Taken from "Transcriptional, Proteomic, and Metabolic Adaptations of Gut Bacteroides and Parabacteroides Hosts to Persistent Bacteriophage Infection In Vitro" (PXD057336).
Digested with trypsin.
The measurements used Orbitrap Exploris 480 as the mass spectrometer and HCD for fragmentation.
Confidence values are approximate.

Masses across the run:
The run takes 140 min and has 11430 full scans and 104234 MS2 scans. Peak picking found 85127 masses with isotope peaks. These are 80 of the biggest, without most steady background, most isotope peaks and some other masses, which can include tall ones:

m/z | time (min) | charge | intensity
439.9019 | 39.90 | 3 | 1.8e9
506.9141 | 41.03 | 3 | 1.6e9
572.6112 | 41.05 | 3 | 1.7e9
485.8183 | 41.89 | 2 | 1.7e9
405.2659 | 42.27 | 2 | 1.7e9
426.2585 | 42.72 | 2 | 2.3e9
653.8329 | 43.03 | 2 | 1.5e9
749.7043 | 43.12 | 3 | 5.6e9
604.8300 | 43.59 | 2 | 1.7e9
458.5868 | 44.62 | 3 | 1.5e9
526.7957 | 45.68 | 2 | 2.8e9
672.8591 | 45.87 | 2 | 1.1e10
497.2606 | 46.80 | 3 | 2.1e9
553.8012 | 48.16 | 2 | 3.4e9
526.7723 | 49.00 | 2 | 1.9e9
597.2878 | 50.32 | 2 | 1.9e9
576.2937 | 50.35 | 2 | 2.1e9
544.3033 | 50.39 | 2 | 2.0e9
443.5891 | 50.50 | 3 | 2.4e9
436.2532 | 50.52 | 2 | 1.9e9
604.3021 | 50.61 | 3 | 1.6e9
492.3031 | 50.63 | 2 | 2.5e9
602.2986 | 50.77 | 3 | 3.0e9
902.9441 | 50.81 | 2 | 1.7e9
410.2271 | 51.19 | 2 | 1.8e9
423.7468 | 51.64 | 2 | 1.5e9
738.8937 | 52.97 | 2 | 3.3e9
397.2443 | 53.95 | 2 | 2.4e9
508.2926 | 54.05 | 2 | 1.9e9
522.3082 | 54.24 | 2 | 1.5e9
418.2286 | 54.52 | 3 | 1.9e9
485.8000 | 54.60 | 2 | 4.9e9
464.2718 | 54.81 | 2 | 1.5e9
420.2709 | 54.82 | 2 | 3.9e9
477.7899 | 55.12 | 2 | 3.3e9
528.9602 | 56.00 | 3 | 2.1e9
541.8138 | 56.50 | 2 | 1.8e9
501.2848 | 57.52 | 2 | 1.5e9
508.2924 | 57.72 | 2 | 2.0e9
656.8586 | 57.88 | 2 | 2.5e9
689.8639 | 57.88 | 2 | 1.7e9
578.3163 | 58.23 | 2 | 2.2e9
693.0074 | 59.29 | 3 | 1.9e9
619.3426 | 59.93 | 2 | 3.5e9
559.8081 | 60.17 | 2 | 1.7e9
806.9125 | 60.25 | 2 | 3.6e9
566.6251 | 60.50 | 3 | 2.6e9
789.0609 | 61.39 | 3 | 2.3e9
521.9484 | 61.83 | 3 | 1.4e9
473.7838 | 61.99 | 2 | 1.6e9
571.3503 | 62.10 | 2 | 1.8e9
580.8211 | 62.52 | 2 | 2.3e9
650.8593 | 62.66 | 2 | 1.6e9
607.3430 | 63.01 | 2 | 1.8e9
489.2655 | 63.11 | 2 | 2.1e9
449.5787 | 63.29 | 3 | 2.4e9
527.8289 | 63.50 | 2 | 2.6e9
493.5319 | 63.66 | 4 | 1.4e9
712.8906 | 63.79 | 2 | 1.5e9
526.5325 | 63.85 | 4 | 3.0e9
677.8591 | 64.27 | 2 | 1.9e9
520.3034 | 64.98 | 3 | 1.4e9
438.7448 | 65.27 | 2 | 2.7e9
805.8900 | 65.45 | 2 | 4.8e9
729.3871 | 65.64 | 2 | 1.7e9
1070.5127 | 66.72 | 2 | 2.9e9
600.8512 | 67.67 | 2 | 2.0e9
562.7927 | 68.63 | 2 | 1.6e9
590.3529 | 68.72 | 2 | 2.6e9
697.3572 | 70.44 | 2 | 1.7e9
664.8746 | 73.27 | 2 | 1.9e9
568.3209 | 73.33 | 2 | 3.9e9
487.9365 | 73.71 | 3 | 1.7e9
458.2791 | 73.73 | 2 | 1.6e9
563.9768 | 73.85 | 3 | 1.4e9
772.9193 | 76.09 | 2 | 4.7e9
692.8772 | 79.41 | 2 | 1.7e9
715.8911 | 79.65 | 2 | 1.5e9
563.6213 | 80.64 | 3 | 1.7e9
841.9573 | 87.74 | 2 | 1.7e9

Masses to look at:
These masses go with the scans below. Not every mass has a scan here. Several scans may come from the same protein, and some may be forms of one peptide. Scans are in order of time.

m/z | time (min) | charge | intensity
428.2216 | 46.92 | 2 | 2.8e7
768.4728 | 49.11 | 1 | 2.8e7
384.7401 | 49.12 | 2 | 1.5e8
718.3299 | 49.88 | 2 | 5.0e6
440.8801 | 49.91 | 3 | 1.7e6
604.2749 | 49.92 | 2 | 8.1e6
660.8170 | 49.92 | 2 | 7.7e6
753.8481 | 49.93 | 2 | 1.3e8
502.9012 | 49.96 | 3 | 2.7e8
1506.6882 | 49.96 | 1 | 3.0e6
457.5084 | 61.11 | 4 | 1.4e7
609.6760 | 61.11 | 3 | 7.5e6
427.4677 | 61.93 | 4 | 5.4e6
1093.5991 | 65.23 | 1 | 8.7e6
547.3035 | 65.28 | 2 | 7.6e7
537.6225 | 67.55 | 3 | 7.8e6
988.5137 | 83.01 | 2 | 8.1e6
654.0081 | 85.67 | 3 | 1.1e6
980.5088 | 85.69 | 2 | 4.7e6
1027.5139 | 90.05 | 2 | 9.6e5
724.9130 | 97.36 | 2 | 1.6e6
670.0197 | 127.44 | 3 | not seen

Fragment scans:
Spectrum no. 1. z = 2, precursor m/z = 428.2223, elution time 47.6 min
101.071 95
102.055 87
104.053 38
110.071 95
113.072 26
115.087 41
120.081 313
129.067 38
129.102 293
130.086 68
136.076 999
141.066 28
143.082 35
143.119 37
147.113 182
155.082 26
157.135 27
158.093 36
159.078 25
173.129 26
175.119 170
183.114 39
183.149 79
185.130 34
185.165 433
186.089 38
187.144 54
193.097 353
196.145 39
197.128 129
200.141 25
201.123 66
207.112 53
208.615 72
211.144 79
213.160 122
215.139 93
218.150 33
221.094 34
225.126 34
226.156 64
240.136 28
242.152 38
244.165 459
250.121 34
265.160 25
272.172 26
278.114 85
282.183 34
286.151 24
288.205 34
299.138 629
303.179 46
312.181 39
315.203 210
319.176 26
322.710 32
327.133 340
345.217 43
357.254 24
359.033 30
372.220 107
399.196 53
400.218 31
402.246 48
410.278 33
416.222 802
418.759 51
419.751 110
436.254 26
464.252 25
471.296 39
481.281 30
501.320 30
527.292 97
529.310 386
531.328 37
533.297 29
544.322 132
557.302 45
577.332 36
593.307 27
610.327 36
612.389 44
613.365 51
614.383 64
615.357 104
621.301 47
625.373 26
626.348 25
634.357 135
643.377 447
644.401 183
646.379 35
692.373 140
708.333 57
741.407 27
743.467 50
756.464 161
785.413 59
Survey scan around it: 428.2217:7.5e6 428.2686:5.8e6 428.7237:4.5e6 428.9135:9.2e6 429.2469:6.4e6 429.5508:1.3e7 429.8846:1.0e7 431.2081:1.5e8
Peak assignments: 175.119: y1 | 319.176: y3 | 416.222: y4 | 208.615: y4(2+) | 529.310: y5 | 265.160: y5(2+) | 692.373: y6 | 327.133: b2 | 158.093: y1-17 | 399.196: y4-17 | 299.138: a2 | 136.076: immonium Y
Top hit: YYIPSGR
Estimated confidence: almost certain

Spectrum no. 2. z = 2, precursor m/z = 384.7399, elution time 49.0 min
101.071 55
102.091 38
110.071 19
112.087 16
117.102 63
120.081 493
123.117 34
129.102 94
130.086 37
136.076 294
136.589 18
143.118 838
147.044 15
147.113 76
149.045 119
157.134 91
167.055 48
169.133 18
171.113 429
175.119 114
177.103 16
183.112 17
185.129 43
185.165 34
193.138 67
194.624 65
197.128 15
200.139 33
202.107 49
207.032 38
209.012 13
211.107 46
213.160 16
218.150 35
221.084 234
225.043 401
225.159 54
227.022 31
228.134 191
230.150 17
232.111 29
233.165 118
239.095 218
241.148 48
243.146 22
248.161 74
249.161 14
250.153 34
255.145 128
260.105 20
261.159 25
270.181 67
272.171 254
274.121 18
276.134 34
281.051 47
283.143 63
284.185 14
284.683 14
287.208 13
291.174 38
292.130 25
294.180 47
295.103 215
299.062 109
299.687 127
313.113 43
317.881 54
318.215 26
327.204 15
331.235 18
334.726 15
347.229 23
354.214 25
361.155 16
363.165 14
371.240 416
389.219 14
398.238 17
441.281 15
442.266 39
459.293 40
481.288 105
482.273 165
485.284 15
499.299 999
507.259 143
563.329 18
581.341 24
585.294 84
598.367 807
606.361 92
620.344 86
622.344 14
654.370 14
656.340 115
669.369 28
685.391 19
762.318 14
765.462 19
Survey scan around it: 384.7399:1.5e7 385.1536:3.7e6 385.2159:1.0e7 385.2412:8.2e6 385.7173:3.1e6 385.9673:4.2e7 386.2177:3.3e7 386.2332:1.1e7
Peak assignments: 175.119: y1 | 272.171: y2 | 371.240: y3 | 499.299: y4 | 250.153: y4(2+) | 598.367: y5 | 299.687: y5(2+) | 171.113: b2 | 270.181: b3 | 398.238: b4 | 255.145: y2-17 | 354.214: y3-17 | 481.288: y4-18 | 482.273: y4-17 | 581.341: y5-17 | 291.174: y5-17(2+) | 143.118: a2 | 169.133: internal VP-28 | 185.165: internal LV-28 | 197.128: internal VP | 200.139: internal VQ-28 | 213.160: internal LV | 228.134: internal VQ | 327.204: internal VQV | 101.071: immonium Q | 112.087: immonium R-17
Top hit: GLVQVPR
Estimated confidence: almost certain

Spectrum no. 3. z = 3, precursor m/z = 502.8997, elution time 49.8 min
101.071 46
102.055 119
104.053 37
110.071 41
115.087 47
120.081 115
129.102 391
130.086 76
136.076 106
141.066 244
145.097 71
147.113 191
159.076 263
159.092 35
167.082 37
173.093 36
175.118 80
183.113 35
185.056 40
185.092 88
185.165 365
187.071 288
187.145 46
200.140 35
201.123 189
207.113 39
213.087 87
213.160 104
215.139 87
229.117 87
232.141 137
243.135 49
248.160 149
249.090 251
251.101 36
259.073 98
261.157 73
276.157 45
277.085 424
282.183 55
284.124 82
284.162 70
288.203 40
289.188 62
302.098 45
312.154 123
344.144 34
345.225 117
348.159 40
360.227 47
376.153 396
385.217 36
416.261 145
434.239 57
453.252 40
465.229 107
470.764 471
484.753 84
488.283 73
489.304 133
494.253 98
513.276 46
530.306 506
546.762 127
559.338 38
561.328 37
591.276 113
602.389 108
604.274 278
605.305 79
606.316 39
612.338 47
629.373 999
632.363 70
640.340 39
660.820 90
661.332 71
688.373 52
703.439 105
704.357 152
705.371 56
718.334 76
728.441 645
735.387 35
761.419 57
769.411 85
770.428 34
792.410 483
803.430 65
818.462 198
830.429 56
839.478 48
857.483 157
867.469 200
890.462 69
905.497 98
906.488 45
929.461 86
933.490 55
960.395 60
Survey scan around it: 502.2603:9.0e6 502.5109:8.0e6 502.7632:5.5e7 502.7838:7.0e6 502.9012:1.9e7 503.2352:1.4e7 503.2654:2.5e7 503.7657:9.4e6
Peak assignments: 147.113: y1 | 248.160: y2 | 561.328: y5 | 632.363: y6 | 769.411: y7 | 385.217: y7(2+) | 929.461: y8 | 465.229: y8(2+) | 546.762: y9(2+) | 604.274: y10(2+) | 660.820: y11(2+) | 718.334: y12(2+) | 187.071: b2 | 129.102: y1-18 | 130.086: y1-17 | 159.076: a2 | 102.055: immonium E | 110.071: immonium H | 136.076: immonium Y
Top hit: ADIDYC[Carbamidomethyl]HAEALTK
Estimated confidence: almost certain
Another precursor seems to contribute: M[Oxidation]EVVNALGR (2+, m/z 502.76): 175.118: y1 | 232.141: y2 | 277.085: b2 | 345.225: y3 | 376.153: b3 | 416.261: y4 | 530.306: y5 | 629.373: y6 | 728.441: y7 | 857.483: y8

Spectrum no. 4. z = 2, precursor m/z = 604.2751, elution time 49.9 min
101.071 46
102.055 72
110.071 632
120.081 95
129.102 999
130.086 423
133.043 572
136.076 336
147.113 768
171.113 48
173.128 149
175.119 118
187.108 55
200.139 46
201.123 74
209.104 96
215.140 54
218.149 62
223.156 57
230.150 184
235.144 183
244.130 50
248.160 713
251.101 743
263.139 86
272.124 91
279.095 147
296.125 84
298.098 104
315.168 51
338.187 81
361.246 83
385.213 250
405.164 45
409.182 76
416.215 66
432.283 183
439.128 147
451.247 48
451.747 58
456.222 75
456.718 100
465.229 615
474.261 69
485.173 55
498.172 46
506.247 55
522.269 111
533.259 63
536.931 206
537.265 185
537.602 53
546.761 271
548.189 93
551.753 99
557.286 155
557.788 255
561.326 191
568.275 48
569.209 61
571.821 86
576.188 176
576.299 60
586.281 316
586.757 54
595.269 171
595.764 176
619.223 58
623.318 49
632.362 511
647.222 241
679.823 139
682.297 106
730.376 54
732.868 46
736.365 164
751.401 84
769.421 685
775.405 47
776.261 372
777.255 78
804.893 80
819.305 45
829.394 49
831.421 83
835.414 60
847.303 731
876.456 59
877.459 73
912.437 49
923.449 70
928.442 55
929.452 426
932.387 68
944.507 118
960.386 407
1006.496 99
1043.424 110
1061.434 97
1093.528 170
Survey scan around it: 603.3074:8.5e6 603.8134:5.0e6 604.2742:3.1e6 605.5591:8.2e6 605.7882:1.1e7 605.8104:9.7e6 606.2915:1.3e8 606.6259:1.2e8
Relative to scan 3, the neutral mass is about 299.14 Da lighter. Shared peaks include scan 3's y2, y5, y6, y7, y7(2+), y8, y8(2+) and y9(2+).
Peak assignments: 147.113: y1 | 248.160: y2 | 361.246: y3 | 432.283: y4 | 561.326: y5 | 632.362: y6 | 769.421: y7 | 385.213: y7(2+) | 929.452: y8 | 465.229: y8(2+) | 546.761: y9(2+) | 279.095: b2 | 439.128: b3 | 576.188: b4 | 647.222: b5 | 776.261: b6 | 847.303: b7 | 960.386: b8 | 1061.434: b9 | 129.102: y1-18 | 130.086: y1-17 | 230.150: y2-18 | 456.222: y8-18(2+) | 456.718: y8-17(2+) | 1043.424: b9-18 | 251.101: a2 | 548.189: a4 | 819.305: a7 | 932.387: a8 | 595.269: precursor-18(2+) | 595.764: precursor-17(2+) | 209.104: internal HA | 215.140: internal LT | 272.124: internal AEA | 298.098: internal C[Carbamidomethyl]H | 409.182: internal HAEA | 102.055: immonium E | 110.071: immonium H | 133.043: immonium C(cam) | 136.076: immonium Y
Top hit: DYC[Carbamidomethyl]HAEALTK
Estimated confidence: almost certain

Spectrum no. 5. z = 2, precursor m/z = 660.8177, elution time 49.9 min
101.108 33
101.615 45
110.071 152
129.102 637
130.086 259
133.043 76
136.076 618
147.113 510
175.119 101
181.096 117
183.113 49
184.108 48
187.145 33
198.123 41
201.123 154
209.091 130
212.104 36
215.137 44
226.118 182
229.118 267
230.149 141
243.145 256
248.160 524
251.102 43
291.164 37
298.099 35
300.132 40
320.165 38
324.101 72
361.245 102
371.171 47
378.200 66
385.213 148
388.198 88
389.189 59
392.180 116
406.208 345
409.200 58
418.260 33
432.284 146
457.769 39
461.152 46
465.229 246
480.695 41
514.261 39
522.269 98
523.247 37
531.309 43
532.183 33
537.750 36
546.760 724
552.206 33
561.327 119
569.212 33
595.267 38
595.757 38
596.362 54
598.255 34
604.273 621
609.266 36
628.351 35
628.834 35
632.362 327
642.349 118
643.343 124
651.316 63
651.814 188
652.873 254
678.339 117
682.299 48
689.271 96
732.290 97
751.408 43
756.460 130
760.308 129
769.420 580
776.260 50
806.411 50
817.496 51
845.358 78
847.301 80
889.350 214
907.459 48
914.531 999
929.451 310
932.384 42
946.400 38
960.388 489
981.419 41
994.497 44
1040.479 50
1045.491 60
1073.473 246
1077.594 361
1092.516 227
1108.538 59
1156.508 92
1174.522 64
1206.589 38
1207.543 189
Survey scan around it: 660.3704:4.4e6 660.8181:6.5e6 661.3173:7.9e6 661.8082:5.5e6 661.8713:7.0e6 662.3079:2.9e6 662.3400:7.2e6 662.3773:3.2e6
Compared with scan 4, this peptide measures about 113.09 Da heavier. The two peak together, so the shorter may have broken off the longer in the ion source. Shared peaks include that scan's y4, y5, y6, y7, y7(2+), y8, y8(2+) and y9(2+). Shifted by that mass: that scan's b2 to 392.180 (b3 here), b3 to 552.206 (b4 here), b4 to 689.271 (b5 here), b5 to 760.308 (b6 here), b6 to 889.350 (b7 here).
Peak assignments: 147.113: y1 | 248.160: y2 | 361.245: y3 | 432.284: y4 | 561.327: y5 | 632.362: y6 | 769.420: y7 | 385.213: y7(2+) | 929.451: y8 | 465.229: y8(2+) | 1092.516: y9 | 546.760: y9(2+) | 1207.543: y10 | 604.273: y10(2+) | 229.118: b2 | 392.180: b3 | 552.206: b4 | 689.271: b5 | 760.308: b6 | 889.350: b7 | 960.388: b8 | 480.695: b8(2+) | 1073.473: b9 | 1174.522: b10 | 129.102: y1-18 | 130.086: y1-17 | 230.149: y2-18 | 751.408: y7-18 | 537.750: y9-18(2+) | 595.267: y10-18(2+) | 595.757: y10-17(2+) | 1156.508: b10-18 | 201.123: a2 | 651.814: precursor-18(2+) | 187.145: internal LT-28 | 215.137: internal LT | 298.099: internal C[Carbamidomethyl]H | 324.101: internal YC[Carbamidomethyl] | 101.108: immonium K | 110.071: immonium H | 133.043: immonium C(cam) | 136.076: immonium Y
Top hit: IDYC[Carbamidomethyl]HAEALTK
Estimated confidence: almost certain

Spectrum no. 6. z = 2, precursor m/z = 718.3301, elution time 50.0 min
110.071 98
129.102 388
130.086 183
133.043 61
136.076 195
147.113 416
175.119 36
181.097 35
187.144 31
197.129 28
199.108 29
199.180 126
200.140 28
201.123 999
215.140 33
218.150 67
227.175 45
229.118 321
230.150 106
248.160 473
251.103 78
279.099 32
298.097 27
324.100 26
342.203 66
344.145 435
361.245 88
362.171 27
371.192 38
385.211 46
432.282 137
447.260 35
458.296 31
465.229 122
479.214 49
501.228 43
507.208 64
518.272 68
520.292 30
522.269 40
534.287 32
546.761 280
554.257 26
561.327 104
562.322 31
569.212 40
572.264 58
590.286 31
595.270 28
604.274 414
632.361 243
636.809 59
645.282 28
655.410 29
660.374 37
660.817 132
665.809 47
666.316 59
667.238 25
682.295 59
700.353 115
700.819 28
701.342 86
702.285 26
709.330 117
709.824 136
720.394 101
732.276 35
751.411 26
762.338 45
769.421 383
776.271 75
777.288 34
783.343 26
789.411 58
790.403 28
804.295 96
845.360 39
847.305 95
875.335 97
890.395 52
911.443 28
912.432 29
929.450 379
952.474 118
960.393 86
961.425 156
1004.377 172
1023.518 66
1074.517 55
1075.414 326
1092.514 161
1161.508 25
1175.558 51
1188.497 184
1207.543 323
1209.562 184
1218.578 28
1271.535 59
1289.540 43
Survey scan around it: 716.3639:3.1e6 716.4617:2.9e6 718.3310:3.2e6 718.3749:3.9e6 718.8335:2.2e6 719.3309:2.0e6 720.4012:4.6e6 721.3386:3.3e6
Relative to scan 3, the neutral mass is about 71.03 Da lighter. Shared peaks include that scan's y6, y7, y7(2+), y8, y8(2+), y9(2+), y10(2+) and y11(2+).
Peak assignments: 147.113: y1 | 248.160: y2 | 361.245: y3 | 432.282: y4 | 561.327: y5 | 632.361: y6 | 769.421: y7 | 385.211: y7(2+) | 929.450: y8 | 465.229: y8(2+) | 1092.514: y9 | 546.761: y9(2+) | 1207.543: y10 | 604.274: y10(2+) | 660.817: y11(2+) | 229.118: b2 | 344.145: b3 | 507.208: b4 | 667.238: b5 | 804.295: b6 | 875.335: b7 | 1004.377: b8 | 1075.414: b9 | 1188.497: b10 | 1289.540: b11 | 645.282: b11(2+) | 129.102: y1-18 | 130.086: y1-17 | 230.150: y2-18 | 751.411: y7-18 | 911.443: y8-18 | 912.432: y8-17 | 595.270: y10-18(2+) | 1271.535: b11-18 | 201.123: a2 | 479.214: a4 | 709.330: precursor-18(2+) | 187.144: internal LT-28 | 197.129: internal LT-18 | 215.140: internal LT | 251.103: internal DY-28 | 279.099: internal DY | 298.097: internal C[Carbamidomethyl]H | 324.100: internal YC[Carbamidomethyl] | 110.071: immonium H | 133.043: immonium C(cam) | 136.076: immonium Y
Top hit: DIDYC[Carbamidomethyl]HAEALTK
Estimated confidence: almost certain

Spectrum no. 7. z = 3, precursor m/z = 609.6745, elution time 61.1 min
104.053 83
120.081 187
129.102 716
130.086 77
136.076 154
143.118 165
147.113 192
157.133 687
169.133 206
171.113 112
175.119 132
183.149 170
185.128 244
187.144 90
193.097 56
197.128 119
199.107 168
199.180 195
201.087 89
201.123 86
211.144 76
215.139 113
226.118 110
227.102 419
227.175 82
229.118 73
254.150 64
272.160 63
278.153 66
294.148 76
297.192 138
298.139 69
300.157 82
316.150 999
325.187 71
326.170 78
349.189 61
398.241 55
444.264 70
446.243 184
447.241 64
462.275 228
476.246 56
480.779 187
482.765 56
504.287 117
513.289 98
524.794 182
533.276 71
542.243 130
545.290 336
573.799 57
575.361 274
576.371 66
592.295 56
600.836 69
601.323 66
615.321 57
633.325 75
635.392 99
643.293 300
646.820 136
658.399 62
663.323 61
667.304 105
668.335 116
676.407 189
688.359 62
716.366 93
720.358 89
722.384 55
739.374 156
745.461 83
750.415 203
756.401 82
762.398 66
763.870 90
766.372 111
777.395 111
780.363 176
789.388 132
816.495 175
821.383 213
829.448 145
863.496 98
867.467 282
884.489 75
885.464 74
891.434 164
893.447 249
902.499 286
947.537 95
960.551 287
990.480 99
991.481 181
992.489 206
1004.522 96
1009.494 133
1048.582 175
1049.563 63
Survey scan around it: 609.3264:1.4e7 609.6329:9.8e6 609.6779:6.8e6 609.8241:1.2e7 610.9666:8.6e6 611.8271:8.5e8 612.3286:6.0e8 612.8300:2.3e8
Peak assignments: 175.119: y1 | 635.392: y5 | 750.415: y6 | 863.496: y7 | 960.551: y8 | 480.779: y8(2+) | 229.118: b2 | 668.335: b6 | 739.374: b7 | 867.467: b8 | 482.765: b9(2+) | 201.123: a2 | 120.081: immonium F
Top hit: VERPGEAKPLDFTIVR
Estimated confidence: highly likely
Another precursor seems to contribute: ALDSFSGKDQM[Oxidation]IAPAMK (3+, m/z 609.30): 147.113: y1 | 185.128: b2 | 278.153: y2 | 300.157: b3 | 349.189: y3 | 446.243: y4 | 777.395: y7

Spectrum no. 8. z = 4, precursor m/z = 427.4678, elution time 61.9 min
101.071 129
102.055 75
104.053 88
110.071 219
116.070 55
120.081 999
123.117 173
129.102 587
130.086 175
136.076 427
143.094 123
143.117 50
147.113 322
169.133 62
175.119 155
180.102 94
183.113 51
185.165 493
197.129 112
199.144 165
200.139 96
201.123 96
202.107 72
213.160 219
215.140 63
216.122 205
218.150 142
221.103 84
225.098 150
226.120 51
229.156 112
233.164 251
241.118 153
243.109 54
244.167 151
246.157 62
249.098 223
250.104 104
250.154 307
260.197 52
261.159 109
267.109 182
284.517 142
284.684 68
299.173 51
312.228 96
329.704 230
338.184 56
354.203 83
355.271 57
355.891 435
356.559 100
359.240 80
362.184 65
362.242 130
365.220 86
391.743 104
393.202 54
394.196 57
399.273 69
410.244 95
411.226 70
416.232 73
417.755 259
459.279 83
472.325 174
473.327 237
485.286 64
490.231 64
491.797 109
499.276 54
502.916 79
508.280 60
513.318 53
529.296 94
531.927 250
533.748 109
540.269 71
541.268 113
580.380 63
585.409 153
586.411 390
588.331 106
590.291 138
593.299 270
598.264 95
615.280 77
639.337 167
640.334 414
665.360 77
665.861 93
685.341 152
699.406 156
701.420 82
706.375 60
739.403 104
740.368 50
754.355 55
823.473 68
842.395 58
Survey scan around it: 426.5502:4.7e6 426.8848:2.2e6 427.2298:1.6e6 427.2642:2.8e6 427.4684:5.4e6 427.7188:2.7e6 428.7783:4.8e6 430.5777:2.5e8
Peak assignments: 147.113: y1 | 218.150: y2 | 365.220: y3 | 183.113: y3(2+) | 685.341: y11(2+) | 502.916: y12(3+) | 531.927: y13(3+) | 201.123: b2 | 338.184: b3 | 590.291: b10(2+) | 129.102: y1-18 | 130.086: y1-17 | 200.139: y2-18 | 110.071: immonium H | 120.081: immonium F | 136.076: immonium Y
Top hit: LSHNLDRDLDYFAK
Estimated confidence: almost certain
Another precursor seems to contribute: KLLPQIEAQLK (3+, m/z 427.60): 260.197: y2 | 355.271: b3 | 580.380: b5 | 588.331: y5 | 701.420: y6

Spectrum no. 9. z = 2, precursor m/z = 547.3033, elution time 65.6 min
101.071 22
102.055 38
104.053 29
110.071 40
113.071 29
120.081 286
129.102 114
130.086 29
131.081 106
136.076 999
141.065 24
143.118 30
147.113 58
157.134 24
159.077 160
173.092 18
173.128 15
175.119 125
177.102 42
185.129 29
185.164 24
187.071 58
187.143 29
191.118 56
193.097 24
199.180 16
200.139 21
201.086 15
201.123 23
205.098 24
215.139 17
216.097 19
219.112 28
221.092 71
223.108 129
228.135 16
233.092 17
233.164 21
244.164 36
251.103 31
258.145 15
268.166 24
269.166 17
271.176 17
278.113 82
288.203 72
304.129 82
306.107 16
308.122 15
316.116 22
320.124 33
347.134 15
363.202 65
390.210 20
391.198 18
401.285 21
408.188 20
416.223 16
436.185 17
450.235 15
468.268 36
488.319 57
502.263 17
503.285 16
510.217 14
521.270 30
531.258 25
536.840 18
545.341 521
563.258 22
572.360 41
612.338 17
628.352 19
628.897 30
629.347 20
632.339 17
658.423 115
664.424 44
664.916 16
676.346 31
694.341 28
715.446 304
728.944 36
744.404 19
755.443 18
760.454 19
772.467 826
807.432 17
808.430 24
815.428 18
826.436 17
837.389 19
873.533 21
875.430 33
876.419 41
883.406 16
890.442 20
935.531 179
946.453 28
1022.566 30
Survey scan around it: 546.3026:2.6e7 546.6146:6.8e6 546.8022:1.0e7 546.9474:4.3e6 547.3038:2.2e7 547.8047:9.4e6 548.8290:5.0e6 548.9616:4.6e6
Peak assignments: 175.119: y1 | 288.203: y2 | 401.285: y3 | 488.319: y4 | 545.341: y5 | 658.423: y6 | 715.446: y7 | 772.467: y8 | 935.531: y9 | 468.268: y9(2+) | 1022.566: y10 | 159.077: b2 | 436.185: b5 | 271.176: y2-17 | 755.443: y8-17 | 141.065: b2-18 | 304.129: b3-18 | 531.258: b6-18 | 131.081: a2 | 408.188: a5 | 173.128: internal SI-28 | 193.097: internal YG-28 | 201.123: internal SI | 221.092: internal YG | 223.108: internal SY-28 | 228.135: internal GGI | 233.092: internal SY-18 | 251.103: internal SY | 258.145: internal IGS | 278.113: internal YGG | 308.122: internal SYG | 391.198: internal YGGI | 136.076: immonium Y
Top hit: ASYGGIGSIIR
Estimated confidence: almost certain

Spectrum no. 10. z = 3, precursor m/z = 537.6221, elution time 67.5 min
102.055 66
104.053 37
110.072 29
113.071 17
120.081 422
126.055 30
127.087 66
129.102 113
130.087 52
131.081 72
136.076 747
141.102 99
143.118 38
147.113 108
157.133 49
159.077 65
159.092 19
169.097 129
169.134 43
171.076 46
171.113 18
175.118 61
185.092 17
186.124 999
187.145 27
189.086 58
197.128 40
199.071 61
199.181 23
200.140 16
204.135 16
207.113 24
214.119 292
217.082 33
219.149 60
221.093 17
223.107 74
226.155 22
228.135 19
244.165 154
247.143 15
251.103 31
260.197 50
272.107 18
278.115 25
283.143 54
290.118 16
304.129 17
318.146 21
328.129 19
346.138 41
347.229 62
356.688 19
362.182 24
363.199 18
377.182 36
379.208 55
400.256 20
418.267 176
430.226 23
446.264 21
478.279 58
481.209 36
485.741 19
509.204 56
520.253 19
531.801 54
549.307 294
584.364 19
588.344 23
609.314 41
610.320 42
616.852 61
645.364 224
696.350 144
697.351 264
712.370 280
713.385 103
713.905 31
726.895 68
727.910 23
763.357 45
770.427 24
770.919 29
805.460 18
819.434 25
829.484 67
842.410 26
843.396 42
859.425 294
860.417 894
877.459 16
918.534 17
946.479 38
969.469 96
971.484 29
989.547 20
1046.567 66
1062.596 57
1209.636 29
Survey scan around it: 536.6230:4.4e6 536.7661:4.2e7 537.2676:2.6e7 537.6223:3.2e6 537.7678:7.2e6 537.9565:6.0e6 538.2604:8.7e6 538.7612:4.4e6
Compared with scan 9, the neutral mass is about 517.25 Da heavier. Recurring here: that scan's b2. Shifted by that mass, divided by the ion's charge: that scan's y2 to 805.460 (y6 here), y3 to 918.534 (y7 here), y5 to 1062.596 (y9 here), y9(2+) to 726.895 (y13(2+) here).
Peak assignments: 147.113: y1 | 244.165: y2 | 805.460: y6 | 918.534: y7 | 1062.596: y9 | 531.801: y9(2+) | 588.344: y10(2+) | 616.852: y11(2+) | 645.364: y12(2+) | 726.895: y13(2+) | 159.077: b2 | 129.102: y1-18 | 130.087: y1-17 | 226.155: y2-18 | 304.129: b3-18 | 131.081: a2 | 228.135: internal GGI | 278.115: internal YGG | 102.055: immonium E | 136.076: immonium Y
Top hit: ASYGGIGSIIRYEPK
Estimated confidence: almost certain
Another precursor seems to contribute: NVYSMVGFR (2+, m/z 536.77): 175.118: y1 | 214.119: b2 | 377.182: b3 | 379.208: y3 | 478.279: y4 | 609.314: y5 | 696.350: y6

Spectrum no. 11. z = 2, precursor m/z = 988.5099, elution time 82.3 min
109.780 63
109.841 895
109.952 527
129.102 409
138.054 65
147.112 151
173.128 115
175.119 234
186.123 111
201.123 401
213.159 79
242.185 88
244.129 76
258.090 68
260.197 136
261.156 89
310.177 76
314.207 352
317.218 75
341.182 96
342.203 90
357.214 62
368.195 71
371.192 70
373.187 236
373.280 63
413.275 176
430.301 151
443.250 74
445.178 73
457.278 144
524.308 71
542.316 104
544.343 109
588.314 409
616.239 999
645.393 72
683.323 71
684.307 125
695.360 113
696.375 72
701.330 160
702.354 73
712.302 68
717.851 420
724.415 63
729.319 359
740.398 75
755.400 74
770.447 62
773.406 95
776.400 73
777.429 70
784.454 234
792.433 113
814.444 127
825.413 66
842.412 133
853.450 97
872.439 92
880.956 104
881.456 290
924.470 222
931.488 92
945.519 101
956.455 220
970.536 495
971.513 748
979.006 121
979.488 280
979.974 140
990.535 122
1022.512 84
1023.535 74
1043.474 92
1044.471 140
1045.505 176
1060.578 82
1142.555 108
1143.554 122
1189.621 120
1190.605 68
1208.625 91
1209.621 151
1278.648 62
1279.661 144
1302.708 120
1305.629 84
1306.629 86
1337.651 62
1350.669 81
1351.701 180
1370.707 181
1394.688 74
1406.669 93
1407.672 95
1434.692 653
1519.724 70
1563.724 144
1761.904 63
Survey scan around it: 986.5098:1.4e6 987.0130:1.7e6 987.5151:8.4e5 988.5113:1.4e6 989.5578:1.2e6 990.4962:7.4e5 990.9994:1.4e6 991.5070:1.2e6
Peak assignments: 147.112: y1 | 260.197: y2 | 317.218: y3 | 784.454: y8 | 1434.692: y13 | 717.851: y13(2+) | 1563.724: y14 | 201.123: b2 | 314.207: b3 | 413.275: b4 | 542.316: b5 | 129.102: y1-18 | 242.185: y2-18 | 524.308: b5-18 | 173.128: a2 | 342.203: internal IVE | 371.192: internal AAEV
Top hit: TVIVEPYENM[Oxidation]PAAEVGLK
Estimated confidence: almost certain

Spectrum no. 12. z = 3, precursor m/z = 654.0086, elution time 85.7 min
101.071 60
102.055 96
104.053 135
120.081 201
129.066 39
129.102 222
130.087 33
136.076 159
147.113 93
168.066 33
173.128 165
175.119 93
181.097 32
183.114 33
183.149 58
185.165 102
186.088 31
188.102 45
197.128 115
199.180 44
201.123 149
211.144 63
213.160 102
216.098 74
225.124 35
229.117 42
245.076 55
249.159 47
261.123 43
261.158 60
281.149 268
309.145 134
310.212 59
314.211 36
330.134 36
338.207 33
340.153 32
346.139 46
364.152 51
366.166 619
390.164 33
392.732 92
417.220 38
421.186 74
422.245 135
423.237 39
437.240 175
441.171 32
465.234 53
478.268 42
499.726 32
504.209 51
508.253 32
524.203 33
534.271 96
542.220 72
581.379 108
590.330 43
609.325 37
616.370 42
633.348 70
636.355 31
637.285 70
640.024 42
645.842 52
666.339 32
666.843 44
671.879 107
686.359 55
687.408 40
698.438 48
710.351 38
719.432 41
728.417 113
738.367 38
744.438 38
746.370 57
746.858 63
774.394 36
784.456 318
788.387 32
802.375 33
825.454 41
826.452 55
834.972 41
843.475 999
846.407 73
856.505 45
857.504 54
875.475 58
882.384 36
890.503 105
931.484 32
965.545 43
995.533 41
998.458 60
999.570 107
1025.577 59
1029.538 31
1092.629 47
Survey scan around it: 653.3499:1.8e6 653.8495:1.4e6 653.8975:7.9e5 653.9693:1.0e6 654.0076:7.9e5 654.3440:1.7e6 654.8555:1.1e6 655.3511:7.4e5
Relative to scan 11, this peptide measures about 16.00 Da lighter. Recurring here: scan 11's b2, b3, y1 and y8.
Peak assignments: 147.113: y1 | 616.370: y6 | 687.408: y7 | 784.456: y8 | 392.732: y8(2+) | 1029.538: y10 | 201.123: b2 | 314.211: b3 | 931.484: b8 | 129.102: y1-18 | 130.087: y1-17 | 183.114: b2-18 | 173.128: a2 | 102.055: immonium E | 104.053: immonium M | 136.076: immonium Y
Top hit: TVIVEPYENMPAAEVGLK
Estimated confidence: highly likely

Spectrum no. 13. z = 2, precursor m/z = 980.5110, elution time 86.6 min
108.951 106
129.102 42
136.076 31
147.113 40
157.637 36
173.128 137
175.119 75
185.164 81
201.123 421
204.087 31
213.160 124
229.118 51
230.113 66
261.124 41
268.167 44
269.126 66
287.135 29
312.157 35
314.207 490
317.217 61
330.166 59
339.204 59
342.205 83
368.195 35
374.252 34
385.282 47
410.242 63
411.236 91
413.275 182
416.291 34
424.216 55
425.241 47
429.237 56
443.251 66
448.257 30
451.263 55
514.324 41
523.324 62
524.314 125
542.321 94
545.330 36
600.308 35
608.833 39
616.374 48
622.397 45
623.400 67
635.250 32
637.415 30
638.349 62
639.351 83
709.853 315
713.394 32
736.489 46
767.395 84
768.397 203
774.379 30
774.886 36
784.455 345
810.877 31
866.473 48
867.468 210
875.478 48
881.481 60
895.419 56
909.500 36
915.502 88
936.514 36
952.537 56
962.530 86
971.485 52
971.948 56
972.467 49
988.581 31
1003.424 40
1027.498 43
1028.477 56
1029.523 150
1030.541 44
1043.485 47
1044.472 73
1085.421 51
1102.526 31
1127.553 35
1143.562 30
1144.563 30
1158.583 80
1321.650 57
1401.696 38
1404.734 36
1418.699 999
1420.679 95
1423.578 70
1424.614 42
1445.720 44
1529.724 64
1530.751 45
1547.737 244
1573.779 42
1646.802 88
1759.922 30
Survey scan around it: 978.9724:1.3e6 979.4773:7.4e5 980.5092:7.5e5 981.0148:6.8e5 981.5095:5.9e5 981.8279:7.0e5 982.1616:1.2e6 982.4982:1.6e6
The same neutral mass as scan 12, at another charge. The peaks in common include that scan's b2, b3, y1, y6, y8 and y10.
Peak assignments: 147.113: y1 | 317.217: y3 | 416.291: y4 | 545.330: y5 | 616.374: y6 | 784.455: y8 | 915.502: y9 | 1029.523: y10 | 1158.583: y11 | 1321.650: y12 | 1418.699: y13 | 709.853: y13(2+) | 1547.737: y14 | 774.379: y14(2+) | 1646.802: y15 | 1759.922: y16 | 201.123: b2 | 314.207: b3 | 413.275: b4 | 542.321: b5 | 129.102: y1-18 | 1401.696: y13-17 | 1529.724: y14-18 | 524.314: b5-18 | 1027.498: b9-18 | 1028.477: b9-17 | 173.128: a2 | 385.282: a4 | 514.324: a5 | 971.485: precursor-18(2+) | 185.164: internal VI-28 | 213.160: internal VI | 229.118: internal VE | 261.124: internal PY | 342.205: internal IVE | 635.250: internal PYENM | 136.076: immonium Y | 774.886: y14(2+) M+1
Top hit: TVIVEPYENMPAAEVGLK
Estimated confidence: almost certain

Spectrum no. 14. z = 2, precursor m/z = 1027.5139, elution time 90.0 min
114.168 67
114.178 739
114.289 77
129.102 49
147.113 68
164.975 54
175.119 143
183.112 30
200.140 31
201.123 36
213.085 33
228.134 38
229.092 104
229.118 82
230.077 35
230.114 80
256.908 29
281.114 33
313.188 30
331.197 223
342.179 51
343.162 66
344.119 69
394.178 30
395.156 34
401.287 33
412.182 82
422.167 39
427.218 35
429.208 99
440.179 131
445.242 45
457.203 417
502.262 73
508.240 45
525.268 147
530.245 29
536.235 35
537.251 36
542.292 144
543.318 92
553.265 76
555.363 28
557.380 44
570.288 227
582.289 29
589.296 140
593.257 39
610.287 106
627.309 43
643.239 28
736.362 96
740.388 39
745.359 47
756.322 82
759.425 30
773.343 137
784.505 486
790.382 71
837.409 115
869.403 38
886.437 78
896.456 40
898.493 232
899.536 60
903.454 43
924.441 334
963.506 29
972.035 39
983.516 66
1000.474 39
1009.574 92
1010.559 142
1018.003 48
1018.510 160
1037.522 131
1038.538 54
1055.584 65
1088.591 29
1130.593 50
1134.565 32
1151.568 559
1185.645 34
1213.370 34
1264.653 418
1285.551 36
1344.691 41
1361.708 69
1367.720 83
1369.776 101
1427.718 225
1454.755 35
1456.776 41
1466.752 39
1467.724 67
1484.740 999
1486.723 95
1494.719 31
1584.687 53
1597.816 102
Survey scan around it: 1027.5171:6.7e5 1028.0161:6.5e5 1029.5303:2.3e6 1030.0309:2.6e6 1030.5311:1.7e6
Peak assignments: 147.113: y1 | 331.197: y3 | 445.242: y4 | 502.262: y5 | 589.296: y6 | 736.362: y7 | 837.409: y8 | 924.441: y9 | 1037.522: y10 | 1151.568: y11 | 1264.653: y12 | 1427.718: y13 | 1484.740: y14 | 1597.816: y15 | 229.118: b2 | 343.162: b3 | 457.203: b4 | 570.288: b5 | 627.309: b6 | 903.454: b8 | 1130.593: b10 | 129.102: y1-18 | 313.188: y3-18 | 1467.724: y14-17 | 440.179: b4-17 | 553.265: b5-17 | 610.287: b6-17 | 773.343: b7-17 | 886.437: b8-17 | 1000.474: b9-17 | 201.123: a2 | 429.208: a4 | 542.292: a5 | 1018.510: precursor-18(2+) | 200.140: internal NI-28 | 228.134: internal NI | 229.092: internal NN | 230.077: internal DN | 342.179: internal NNI | 344.119: internal DNN
Top hit: LDNNIGYINLSTFSGNPSK
Estimated confidence: almost certain

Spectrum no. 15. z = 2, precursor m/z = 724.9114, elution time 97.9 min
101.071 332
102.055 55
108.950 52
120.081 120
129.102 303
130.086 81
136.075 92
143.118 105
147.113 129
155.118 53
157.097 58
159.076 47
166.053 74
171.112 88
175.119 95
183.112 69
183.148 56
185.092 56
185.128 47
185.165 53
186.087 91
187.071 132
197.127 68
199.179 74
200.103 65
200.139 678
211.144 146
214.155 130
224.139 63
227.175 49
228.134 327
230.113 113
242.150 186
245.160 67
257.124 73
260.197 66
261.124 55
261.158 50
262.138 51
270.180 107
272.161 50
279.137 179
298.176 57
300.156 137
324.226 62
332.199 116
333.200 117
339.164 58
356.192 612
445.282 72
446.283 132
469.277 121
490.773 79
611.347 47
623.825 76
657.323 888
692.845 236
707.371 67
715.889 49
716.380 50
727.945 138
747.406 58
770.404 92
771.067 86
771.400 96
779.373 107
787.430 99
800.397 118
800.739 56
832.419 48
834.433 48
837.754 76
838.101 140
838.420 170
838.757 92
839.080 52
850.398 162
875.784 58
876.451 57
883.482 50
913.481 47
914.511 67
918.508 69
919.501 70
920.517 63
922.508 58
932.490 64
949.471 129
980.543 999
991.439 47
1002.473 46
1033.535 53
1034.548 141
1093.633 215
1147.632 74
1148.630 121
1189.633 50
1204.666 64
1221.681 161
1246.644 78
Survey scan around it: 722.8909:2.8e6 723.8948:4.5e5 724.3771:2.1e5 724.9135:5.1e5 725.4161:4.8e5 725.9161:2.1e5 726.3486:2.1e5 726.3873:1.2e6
Peak assignments: 147.113: y1 | 657.323: y5 | 770.404: y6 | 980.543: y8 | 490.773: y8(2+) | 1093.633: y9 | 1221.681: y10 | 611.347: y10(2+) | 228.134: b2 | 356.192: b3 | 469.277: b4 | 129.102: y1-18 | 130.086: y1-17 | 1204.666: y10-17 | 339.164: b3-17 | 200.139: a2 | 324.226: internal LPL | 747.406: internal PLIPYY | 101.071: immonium Q | 136.075: immonium Y
Top hit: NIQLPLIPYYSK
Estimated confidence: almost certain

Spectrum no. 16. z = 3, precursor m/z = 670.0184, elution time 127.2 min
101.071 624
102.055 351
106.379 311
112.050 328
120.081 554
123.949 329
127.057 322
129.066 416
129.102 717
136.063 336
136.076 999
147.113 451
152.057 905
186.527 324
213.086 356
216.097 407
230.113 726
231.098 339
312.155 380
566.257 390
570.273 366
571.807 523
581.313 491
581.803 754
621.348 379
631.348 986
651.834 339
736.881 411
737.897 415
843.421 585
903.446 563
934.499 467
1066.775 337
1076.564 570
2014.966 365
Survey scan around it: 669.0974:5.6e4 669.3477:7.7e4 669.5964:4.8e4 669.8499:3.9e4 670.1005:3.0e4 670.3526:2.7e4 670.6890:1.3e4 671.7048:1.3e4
Peak assignments: -
Top hit: no confident match

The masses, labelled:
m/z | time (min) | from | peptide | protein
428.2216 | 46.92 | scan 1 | YYIPSGR | PDZ domain-containing protein (A0A4Q5HKF6)
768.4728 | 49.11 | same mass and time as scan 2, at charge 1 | GLVQVPR | PDZ domain-containing protein (A0A4Q5HKF6)
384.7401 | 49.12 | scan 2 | GLVQVPR | PDZ domain-containing protein (A0A4Q5HKF6)
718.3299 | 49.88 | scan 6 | DIDYC[Carbamidomethyl]HAEALTK | rpsC
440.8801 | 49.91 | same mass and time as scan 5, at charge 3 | IDYC[Carbamidomethyl]HAEALTK | rpsC
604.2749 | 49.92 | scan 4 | DYC[Carbamidomethyl]HAEALTK | rpsC
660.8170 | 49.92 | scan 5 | IDYC[Carbamidomethyl]HAEALTK | rpsC
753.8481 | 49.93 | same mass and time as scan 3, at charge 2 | ADIDYC[Carbamidomethyl]HAEALTK | rpsC
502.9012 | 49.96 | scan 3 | ADIDYC[Carbamidomethyl]HAEALTK | rpsC
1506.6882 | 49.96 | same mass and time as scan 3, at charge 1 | ADIDYC[Carbamidomethyl]HAEALTK | rpsC
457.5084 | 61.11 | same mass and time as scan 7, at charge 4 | VERPGEAKPLDFTIVR | PDZ domain-containing protein (A0A4Q5HKF6)
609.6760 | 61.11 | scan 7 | VERPGEAKPLDFTIVR | PDZ domain-containing protein (A0A4Q5HKF6)
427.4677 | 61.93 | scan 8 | LSHNLDRDLDYFAK | PDZ domain-containing protein (A0A4Q5HKF6)
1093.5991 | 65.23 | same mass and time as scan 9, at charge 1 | ASYGGIGSIIR | PDZ domain-containing protein (A0A4Q5HKF6)
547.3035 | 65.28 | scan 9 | ASYGGIGSIIR | PDZ domain-containing protein (A0A4Q5HKF6)
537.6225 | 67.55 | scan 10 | ASYGGIGSIIRYEPK | PDZ domain-containing protein (A0A4Q5HKF6)
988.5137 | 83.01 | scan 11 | TVIVEPYENM[Oxidation]PAAEVGLK | PDZ domain-containing protein (A0A4Q5HKF6)
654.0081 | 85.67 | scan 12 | TVIVEPYENMPAAEVGLK | PDZ domain-containing protein (A0A4Q5HKF6)
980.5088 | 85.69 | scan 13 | TVIVEPYENMPAAEVGLK | PDZ domain-containing protein (A0A4Q5HKF6)
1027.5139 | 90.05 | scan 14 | LDNNIGYINLSTFSGNPSK | PDZ domain-containing protein (A0A4Q5HKF6)
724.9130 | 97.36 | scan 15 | NIQLPLIPYYSK | PDZ domain-containing protein (A0A4Q5HKF6)
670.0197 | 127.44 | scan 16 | unassigned | -

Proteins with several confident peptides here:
- Scans 1, 2, 7, 8, 9, 10, 11, 12, 13, 14 and 15: 9 peptides of PDZ domain-containing protein (EAJ06_00575, A0A4Q5HKF6, Bacteroides intestinalis). These scans cover residues 95-109, 113-130, 165-180, 182-212, 321-327, 342-348 and 489-502 of its 585 residues.
- Scans 3, 4, 5 and 6: 4 peptides of Small ribosomal subunit protein uS3 (rpsC, Q8A482, Bacteroides thetaiotaomicron). These scans cover residues 179-191 of its 243 residues.